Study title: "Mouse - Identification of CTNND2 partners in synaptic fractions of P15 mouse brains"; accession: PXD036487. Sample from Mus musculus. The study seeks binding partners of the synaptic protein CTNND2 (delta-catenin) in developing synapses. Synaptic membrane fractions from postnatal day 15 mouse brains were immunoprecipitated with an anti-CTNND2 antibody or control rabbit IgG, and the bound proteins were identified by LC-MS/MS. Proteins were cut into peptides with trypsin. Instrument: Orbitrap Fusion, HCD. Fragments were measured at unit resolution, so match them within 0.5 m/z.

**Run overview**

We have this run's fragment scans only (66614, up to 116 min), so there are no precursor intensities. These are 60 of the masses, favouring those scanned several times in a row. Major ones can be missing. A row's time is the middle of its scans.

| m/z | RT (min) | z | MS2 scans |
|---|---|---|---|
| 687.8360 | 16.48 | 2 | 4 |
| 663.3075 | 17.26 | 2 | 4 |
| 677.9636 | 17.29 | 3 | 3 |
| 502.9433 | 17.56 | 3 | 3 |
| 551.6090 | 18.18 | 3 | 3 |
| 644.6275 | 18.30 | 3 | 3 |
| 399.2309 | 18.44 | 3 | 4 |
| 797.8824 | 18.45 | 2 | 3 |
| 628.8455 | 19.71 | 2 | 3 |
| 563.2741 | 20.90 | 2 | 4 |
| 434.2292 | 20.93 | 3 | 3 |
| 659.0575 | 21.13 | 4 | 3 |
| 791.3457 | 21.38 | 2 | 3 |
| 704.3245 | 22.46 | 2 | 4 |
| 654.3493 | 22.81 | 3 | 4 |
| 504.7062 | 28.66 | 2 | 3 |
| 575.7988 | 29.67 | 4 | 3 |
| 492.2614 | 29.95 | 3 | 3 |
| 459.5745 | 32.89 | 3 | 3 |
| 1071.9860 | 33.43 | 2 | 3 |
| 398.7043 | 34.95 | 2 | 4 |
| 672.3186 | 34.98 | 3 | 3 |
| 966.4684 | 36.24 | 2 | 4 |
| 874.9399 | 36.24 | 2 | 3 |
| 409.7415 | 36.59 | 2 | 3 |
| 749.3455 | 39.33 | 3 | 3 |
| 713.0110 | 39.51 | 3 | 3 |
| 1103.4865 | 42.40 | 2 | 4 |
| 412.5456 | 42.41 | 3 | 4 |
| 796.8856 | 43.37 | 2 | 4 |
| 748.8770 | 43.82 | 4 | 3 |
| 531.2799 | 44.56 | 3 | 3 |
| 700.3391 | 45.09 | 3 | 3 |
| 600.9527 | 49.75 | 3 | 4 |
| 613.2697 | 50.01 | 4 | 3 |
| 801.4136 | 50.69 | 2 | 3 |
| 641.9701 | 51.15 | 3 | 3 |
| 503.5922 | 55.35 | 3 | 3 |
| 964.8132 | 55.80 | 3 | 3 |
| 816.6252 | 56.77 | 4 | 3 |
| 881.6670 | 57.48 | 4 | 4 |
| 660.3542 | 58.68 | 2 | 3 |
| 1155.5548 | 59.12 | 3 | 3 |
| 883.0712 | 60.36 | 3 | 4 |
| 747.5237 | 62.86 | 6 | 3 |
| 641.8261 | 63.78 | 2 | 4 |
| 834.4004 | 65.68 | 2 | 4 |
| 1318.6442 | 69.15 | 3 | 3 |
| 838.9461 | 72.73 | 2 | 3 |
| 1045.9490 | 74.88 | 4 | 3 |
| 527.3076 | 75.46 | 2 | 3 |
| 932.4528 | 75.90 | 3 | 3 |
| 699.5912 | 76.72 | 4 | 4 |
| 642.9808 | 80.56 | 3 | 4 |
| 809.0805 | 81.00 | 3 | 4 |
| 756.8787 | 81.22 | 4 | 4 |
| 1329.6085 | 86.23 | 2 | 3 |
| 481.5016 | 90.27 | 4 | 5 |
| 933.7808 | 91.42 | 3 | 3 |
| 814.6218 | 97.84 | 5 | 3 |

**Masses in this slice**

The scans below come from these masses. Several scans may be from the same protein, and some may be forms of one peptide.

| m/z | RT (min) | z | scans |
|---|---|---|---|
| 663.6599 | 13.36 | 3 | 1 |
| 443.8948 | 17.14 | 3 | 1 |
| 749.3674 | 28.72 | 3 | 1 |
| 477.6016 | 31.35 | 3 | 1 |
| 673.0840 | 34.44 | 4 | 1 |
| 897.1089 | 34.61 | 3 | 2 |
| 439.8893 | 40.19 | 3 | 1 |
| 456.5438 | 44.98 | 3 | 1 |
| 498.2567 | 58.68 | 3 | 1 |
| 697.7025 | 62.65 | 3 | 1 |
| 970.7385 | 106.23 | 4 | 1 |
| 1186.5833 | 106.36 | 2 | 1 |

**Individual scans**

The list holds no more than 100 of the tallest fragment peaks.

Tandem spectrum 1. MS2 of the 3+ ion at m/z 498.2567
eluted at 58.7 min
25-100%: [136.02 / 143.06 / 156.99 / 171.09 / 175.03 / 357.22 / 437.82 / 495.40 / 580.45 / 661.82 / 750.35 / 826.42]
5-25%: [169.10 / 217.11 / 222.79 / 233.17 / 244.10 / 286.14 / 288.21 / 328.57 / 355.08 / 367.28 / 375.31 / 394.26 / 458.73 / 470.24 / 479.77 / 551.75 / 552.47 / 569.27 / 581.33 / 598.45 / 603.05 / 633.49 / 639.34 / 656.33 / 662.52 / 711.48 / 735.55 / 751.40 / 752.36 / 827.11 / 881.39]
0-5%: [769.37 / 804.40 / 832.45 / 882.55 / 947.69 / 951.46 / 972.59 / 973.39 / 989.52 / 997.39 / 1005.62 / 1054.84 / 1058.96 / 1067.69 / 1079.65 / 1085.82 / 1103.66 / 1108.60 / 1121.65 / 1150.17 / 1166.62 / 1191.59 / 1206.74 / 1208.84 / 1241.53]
Suggested sequence: GLYGIDSMPDLRR
Reliability: 0.99
Protein: Protein unc-13 homolog C (Unc13c, Q8K0T7) (or a close relative)
Labelled peaks:
175.03,y1
222.79,y3²⁺
656.33,y5
394.26,y6²⁺
437.82,y7²⁺
989.52,y8
495.40,y8²⁺
551.75,y9²⁺
580.45,y10²⁺
661.82,y11²⁺
171.09,b2
156.99,y1-H2O
639.34,y5-NH3
769.37,y6-H2O
972.59,y8-NH3
458.73,b9-H2O²⁺
143.06,a2
136.02,immonium Y

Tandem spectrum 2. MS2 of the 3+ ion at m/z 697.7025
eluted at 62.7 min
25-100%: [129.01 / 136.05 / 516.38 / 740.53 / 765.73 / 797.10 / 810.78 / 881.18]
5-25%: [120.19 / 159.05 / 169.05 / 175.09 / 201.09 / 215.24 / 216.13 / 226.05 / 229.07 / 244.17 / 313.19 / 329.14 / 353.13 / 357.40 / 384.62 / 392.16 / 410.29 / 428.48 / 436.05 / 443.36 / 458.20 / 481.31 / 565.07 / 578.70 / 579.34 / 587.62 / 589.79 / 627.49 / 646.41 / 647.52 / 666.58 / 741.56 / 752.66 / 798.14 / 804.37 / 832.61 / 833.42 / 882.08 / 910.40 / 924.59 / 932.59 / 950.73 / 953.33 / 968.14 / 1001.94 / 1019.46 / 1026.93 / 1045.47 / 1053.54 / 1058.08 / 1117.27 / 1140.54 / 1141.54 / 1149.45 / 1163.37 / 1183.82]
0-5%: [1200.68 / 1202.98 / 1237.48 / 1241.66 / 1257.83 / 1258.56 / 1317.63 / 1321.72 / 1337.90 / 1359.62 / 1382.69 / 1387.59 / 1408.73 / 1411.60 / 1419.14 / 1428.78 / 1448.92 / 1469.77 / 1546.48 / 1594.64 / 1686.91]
Suggested sequence: EGGSPALSTLFPPPRAPGSPR
Reliability: 0.99
Protein: Solute carrier family 12 member 9 (Slc12a9, Q99MR3)
Labelled peaks:
175.09,y1
516.38,y10²⁺
589.79,y11²⁺
646.41,y12²⁺
797.10,y15²⁺
832.61,y16²⁺
881.18,y17²⁺
924.59,y18²⁺
953.33,y19²⁺
244.17,b3
579.34,b12²⁺
910.40,b19²⁺
169.05,b2-H2O
226.05,b3-H2O
313.19,b4-H2O
481.31,b6-H2O
159.05,a2
410.29,b5-H2O or y8-H2O²⁺
740.53,y7 or y14²⁺
120.19,immonium F

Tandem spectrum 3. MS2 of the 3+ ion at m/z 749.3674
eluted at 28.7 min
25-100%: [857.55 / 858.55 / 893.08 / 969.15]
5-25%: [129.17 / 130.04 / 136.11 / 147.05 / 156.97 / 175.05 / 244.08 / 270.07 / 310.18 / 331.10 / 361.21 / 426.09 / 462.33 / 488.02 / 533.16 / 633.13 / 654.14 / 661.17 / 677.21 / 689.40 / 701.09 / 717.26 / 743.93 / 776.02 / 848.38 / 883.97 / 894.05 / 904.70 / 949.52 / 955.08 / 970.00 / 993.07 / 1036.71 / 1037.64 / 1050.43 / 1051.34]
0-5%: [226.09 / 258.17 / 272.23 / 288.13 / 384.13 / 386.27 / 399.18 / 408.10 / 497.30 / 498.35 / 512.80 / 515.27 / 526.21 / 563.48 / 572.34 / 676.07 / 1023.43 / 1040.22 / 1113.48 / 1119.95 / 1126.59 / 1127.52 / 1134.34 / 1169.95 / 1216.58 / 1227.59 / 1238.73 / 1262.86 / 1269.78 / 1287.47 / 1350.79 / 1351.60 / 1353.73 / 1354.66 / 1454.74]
Suggested sequence: SSSSLAPSEGSSDGERTLHTLK
Reliability: 0.99
Protein: Protein unc-13 homolog C (Unc13c, Q8K0T7)
Labelled peaks:
361.21,y3
701.09,y13²⁺
857.55,y16²⁺
893.08,y17²⁺
949.52,y18²⁺
993.07,y19²⁺
1036.71,y20²⁺
175.05,b2
462.33,b5
533.16,b6
717.26,b8
1050.43,b21²⁺
129.17,y1-H2O
1238.73,y11-H2O
848.38,y16-H2O²⁺
883.97,y17-H2O²⁺
156.97,b2-H2O
244.08,b3-H2O
331.10,b4-H2O
515.27,b6-H2O
689.40,a8
147.05,y1 or a2

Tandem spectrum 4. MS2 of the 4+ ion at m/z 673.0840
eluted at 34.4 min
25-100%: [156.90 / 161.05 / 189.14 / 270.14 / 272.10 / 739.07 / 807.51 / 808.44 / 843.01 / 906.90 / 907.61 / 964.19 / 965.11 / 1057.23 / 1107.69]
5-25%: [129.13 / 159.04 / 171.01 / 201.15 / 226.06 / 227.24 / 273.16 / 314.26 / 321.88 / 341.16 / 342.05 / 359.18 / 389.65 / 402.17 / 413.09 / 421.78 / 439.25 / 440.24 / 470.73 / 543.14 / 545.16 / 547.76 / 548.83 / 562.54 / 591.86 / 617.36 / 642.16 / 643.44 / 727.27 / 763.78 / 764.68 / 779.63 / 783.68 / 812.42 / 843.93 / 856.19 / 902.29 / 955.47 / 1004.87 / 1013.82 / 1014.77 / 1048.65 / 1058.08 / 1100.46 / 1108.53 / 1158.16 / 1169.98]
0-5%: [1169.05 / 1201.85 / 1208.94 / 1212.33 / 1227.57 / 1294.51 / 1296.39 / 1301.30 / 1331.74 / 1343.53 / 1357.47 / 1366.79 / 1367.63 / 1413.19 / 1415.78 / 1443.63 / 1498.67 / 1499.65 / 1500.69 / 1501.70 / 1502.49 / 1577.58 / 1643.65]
Suggested sequence: TSTSVTSVNQASTSRLEGLQSENHR
Reliability: 0.99
Protein: Gamma-aminobutyric acid type B receptor subunit 2 (Gabbr2, Q80T41)
Labelled peaks:
156.90,y2²⁺
642.16,y5
321.88,y5²⁺
591.86,y10²⁺
763.78,y13²⁺
807.51,y14²⁺
843.01,y15²⁺
562.54,y15³⁺
906.90,y16²⁺
964.19,y17²⁺
1013.82,y18²⁺
1057.23,y19²⁺
1107.69,y20²⁺
739.07,y20³⁺
1294.51,y24²⁺
189.14,b2
171.01,b2-H2O
272.10,b3-H2O
359.18,b4-H2O
161.05,a2

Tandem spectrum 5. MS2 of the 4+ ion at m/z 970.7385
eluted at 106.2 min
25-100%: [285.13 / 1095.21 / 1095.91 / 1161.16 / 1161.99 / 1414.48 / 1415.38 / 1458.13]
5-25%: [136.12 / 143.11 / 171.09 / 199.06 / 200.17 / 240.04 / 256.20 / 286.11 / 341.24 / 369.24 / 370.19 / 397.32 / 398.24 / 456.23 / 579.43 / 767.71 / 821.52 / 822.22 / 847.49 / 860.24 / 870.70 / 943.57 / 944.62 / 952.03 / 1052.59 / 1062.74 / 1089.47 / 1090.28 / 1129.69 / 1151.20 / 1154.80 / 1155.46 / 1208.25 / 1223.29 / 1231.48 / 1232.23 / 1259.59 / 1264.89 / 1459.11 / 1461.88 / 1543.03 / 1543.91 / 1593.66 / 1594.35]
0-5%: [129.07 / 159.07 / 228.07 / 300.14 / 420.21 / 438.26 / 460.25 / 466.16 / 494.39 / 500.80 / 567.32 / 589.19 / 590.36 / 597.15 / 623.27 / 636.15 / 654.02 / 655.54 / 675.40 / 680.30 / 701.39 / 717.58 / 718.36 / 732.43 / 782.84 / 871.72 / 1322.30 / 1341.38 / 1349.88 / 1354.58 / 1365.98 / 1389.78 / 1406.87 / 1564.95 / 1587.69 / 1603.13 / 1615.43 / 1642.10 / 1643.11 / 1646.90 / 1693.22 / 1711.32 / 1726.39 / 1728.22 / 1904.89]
Suggested sequence: GINLPTPTGLSPSDLDAFVRFDFPYPNVEEAQKDK via the M+2 peak
Reliability: 0.95
Protein: Coiled-coil and C2 domain-containing protein 1A (Cc2d1a, Q8K1A6)
Labelled peaks:
589.19,y5
718.36,y6
847.49,y7
782.84,y13²⁺
1208.25,y20²⁺
1264.89,y21²⁺
1322.30,y22²⁺
1365.98,y23²⁺
1414.48,y24²⁺
943.57,y24³⁺
1543.03,y27²⁺
1062.74,y28³⁺
1642.10,y29²⁺
1095.21,y29³⁺
1161.16,y31³⁺
171.09,b2
285.13,b3
398.24,b4
129.07,y1-H2O
701.39,y6-NH3
675.40,b7-H2O
143.11,a2
370.19,a4
579.43,y10²⁺ or b6-NH3
136.12,immonium Y

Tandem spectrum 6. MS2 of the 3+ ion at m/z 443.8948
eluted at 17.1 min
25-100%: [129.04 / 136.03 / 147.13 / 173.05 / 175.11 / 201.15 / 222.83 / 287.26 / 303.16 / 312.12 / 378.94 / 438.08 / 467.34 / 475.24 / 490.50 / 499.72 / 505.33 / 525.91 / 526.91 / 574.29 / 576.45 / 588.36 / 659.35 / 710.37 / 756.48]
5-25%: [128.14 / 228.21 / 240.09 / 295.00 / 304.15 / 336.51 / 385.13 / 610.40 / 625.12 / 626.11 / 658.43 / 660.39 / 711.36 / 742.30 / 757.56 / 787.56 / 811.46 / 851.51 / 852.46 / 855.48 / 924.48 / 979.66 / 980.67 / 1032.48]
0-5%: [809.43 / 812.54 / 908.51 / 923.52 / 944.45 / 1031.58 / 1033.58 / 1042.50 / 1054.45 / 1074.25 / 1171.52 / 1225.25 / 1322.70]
Suggested sequence: KQEGMPALYHR
Reliability: 0.99
Protein: Protein unc-13 homolog C (Unc13c, Q8K0T7)
Labelled peaks:
175.11,y1
312.12,y2
475.24,y3
588.36,y4
659.35,y5
756.48,y6
378.94,y6²⁺
944.45,y8
129.04,b2²⁺
574.29,b5
336.51,b6²⁺
742.30,b7
855.48,b8
240.09,b2-NH3
295.00,y4²⁺ or y2-NH3
438.08,parent-H2O³⁺
136.03,immonium Y
660.39,y5 iso1
757.56,y6 iso1

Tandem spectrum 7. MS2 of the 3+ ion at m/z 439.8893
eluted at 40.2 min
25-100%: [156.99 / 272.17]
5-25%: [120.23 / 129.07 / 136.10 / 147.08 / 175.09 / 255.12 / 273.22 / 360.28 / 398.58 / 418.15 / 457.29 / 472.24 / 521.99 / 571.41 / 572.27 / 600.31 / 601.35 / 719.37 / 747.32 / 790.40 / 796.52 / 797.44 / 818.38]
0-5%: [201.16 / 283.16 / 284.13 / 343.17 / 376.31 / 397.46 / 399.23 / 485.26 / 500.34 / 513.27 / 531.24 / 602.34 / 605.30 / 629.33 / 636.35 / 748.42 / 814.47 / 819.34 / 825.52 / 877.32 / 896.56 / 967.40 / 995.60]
Suggested sequence: DAREAGFALDPR
Reliability: 0.99
Protein: Protocadherin-19 (Pcdh19, Q80TF3)
Labelled peaks:
175.09,y1
272.17,y2
500.34,y4
571.41,y5
343.17,b3
472.24,b4
600.31,b6
747.32,b7
818.38,b8
156.99,y1-H2O
255.12,y2-NH3
457.29,b9-H2O²⁺
719.37,a7
120.23,immonium F
601.35,b6 iso1
748.42,b7 iso1
819.34,b8 iso1

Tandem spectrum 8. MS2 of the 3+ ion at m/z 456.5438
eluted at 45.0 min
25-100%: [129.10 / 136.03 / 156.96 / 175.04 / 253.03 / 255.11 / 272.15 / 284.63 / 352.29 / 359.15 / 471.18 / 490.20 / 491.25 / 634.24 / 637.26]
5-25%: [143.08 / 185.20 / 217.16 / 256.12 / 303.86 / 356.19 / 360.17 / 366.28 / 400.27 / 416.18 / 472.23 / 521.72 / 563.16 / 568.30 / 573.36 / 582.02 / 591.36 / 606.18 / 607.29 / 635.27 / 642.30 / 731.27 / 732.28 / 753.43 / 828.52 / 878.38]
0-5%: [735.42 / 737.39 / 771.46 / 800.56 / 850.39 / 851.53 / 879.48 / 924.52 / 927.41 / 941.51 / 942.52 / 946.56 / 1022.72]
Suggested sequence: AFHDYPFMSPR
Reliability: 0.99
Protein: a variant or close relative of Single-stranded DNA-binding protein 3 (Ssbp3, Q9D032)
Labelled peaks:
175.04,y1
272.15,y2
359.15,y3
490.20,y4
637.26,y5
356.19,b3
471.18,b4
634.24,b5
731.27,b6
366.28,b6²⁺
878.38,b7
255.11,y2-NH3
850.39,a7
136.03,immonium Y
360.17,y3 iso1
491.25,y4 iso1
635.27,b5 iso1
732.28,b6 iso1
879.48,b7 iso1

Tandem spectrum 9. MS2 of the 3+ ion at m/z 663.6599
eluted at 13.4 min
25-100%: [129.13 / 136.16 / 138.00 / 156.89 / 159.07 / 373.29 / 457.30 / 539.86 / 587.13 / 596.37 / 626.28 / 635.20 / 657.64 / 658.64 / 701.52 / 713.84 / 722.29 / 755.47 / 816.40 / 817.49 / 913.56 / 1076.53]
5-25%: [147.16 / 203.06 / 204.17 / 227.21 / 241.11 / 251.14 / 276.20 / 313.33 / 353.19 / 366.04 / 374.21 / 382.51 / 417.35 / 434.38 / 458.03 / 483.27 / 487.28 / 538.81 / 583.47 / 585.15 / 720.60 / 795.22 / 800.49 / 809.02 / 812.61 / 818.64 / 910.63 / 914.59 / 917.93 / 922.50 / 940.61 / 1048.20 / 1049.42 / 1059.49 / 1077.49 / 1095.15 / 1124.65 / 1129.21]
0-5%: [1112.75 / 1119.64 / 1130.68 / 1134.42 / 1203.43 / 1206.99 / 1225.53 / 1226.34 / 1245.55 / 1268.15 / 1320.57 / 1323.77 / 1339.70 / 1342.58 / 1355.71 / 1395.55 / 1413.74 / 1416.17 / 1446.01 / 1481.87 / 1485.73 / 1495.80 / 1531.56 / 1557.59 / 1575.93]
Suggested sequence: SDYNKRPSQPPASSTPEK
Reliability: 0.99
Protein: Protein unc-13 homolog C (Unc13c, Q8K0T7)
Labelled peaks:
147.16,y1
276.20,y2
373.29,y3
816.40,y8
913.56,y9
457.30,y9²⁺
1225.53,y12
755.47,y14²⁺
812.61,y15²⁺
596.37,y16³⁺
203.06,b2
366.04,b3
1076.53,b9
538.81,b9²⁺
587.13,b10²⁺
809.02,b15²⁺
539.86,b15³⁺
129.13,y1-H2O
1059.49,b9-NH3
657.64,parent-H2O³⁺
136.16,immonium Y
374.21,y3 iso1
914.59,y9 iso1
1077.49,b9 iso1

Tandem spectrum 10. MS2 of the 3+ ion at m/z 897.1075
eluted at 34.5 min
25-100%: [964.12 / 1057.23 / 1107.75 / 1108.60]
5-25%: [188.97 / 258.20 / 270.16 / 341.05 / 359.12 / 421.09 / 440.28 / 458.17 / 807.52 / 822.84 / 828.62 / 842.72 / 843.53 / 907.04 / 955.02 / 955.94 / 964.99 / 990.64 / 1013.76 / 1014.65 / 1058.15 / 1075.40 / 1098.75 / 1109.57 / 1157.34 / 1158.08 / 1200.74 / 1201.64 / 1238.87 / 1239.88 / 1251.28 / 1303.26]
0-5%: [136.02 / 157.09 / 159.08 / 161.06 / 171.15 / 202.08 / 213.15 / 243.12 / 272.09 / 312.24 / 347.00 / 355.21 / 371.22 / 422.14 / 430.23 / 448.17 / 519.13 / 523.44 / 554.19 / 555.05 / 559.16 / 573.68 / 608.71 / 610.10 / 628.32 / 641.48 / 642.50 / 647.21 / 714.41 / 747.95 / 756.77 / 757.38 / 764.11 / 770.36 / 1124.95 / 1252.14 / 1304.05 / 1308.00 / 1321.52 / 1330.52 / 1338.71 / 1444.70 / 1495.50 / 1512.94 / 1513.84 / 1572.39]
Same neutral mass as scan 4, at another charge and at about the same time. Recurring here: scan 4's y13²⁺, y14²⁺, y15²⁺, y16²⁺, y17²⁺, y18²⁺, y19²⁺ and y20²⁺.
Suggested sequence: TSTSVTSVNQASTSRLEGLQSENHR
Reliability: 0.99
Protein: Gamma-aminobutyric acid type B receptor subunit 2 (Gabbr2, Q80T41)
Labelled peaks:
312.24,y2
770.36,y6
1338.71,y11
764.11,y13²⁺
807.52,y14²⁺
842.72,y15²⁺
907.04,y16²⁺
964.12,y17²⁺
1013.76,y18²⁺
1057.23,y19²⁺
1107.75,y20²⁺
1157.34,y21²⁺
1200.74,y22²⁺
1251.28,y23²⁺
188.97,b2
1098.75,y20-H2O²⁺
828.62,y23-H2O³⁺
171.15,b2-H2O
272.09,b3-H2O
359.12,b4-H2O
458.17,b5-H2O
161.06,a2

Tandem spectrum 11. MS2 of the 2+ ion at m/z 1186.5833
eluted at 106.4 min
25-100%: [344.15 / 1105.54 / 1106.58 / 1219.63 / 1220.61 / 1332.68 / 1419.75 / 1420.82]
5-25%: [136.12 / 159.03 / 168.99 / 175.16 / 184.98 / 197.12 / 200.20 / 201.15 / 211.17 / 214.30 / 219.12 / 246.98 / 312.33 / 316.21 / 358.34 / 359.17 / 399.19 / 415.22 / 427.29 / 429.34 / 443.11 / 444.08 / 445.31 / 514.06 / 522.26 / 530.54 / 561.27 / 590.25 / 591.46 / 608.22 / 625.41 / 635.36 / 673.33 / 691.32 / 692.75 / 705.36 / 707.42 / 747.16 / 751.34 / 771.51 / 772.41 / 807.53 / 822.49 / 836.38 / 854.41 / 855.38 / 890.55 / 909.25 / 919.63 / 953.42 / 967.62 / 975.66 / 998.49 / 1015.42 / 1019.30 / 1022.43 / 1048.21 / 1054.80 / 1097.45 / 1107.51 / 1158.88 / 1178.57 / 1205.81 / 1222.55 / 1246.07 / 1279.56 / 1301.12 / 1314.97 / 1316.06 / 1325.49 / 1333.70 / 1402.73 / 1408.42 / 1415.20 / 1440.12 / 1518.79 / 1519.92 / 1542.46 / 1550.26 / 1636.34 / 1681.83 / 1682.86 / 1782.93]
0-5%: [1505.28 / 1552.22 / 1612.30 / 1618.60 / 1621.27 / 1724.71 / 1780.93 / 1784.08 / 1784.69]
Suggested sequence: DMPVFTYVSINPNSGDIYALR
Reliability: 0.99
Protein: Protocadherin-19 (Pcdh19, Q80TF3)
Labelled peaks:
175.16,y1
359.17,y3
522.26,y4
635.36,y5
807.53,y7
1105.54,y10
1219.63,y11
1332.68,y12
1419.75,y13
1518.79,y14
1681.83,y15
1782.93,y16
246.98,b2
344.15,b3
443.11,b4
590.25,b5
691.32,b6
854.41,b7
953.42,b8
1402.73,y13-NH3
673.33,b6-H2O
836.38,b7-H2O
1022.43,b9-H2O
219.12,a2
316.21,a3
415.22,a4
136.12,immonium Y
1106.58,y10 iso1
1220.61,y11 iso1
1333.70,y12 iso1
1420.82,y13 iso1
1519.92,y14 iso1
1682.86,y15 iso1
1784.08,y16 iso1

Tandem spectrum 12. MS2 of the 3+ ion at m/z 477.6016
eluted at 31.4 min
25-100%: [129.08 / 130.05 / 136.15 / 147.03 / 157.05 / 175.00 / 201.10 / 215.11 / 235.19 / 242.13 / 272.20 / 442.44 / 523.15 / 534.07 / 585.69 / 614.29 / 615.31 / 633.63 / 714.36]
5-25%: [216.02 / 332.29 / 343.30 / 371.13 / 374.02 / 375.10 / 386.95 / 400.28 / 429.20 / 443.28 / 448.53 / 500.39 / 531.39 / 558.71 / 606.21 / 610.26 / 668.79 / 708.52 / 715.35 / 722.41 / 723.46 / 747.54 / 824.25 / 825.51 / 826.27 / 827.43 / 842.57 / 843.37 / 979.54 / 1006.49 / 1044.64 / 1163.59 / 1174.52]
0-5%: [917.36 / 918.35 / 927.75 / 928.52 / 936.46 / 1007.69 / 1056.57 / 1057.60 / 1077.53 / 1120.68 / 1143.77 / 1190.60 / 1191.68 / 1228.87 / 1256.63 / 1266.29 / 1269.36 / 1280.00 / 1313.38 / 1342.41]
Suggested sequence: unidentified

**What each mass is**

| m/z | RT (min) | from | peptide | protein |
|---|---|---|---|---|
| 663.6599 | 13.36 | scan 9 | SDYNKRPSQPPASSTPEK | Unc13c |
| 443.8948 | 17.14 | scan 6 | KQEGMPALYHR | Unc13c |
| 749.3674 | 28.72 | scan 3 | SSSSLAPSEGSSDGERTLHTLK | Unc13c |
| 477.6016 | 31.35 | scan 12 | unassigned | - |
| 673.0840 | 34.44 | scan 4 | TSTSVTSVNQASTSRLEGLQSENHR | Gabbr2 |
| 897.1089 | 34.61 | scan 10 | TSTSVTSVNQASTSRLEGLQSENHR | Gabbr2 |
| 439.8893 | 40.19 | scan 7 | DAREAGFALDPR | Pcdh19 |
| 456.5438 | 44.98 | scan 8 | AFHDYPFMSPR | a variant or close relative of Ssbp3 |
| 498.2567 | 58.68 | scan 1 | GLYGIDSMPDLRR | Unc13c (or a close relative) |
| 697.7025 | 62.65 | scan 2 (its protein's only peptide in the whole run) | EGGSPALSTLFPPPRAPGSPR | Slc12a9 (rests on one peptide) |
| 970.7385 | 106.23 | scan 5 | GINLPTPTGLSPSDLDAFVRFDFPYPNVEEAQKDK via the M+2 peak | Cc2d1a |
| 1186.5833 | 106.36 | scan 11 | DMPVFTYVSINPNSGDIYALR | Pcdh19 |

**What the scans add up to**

- Scans 1, 3, 6 and 9: 4 peptides of Protein unc-13 homolog C (Unc13c, Q8K0T7). These scans cover residues 153-174, 497-514, 582-592 and 1024-1036 of its 2210 residues. 1 of the peptides could also come from a close relative.
- Scans 7 and 11: 2 peptides of Protocadherin-19 (Pcdh19, Q80TF3). These scans cover residues 45-56 and 499-519 of its 1145 residues.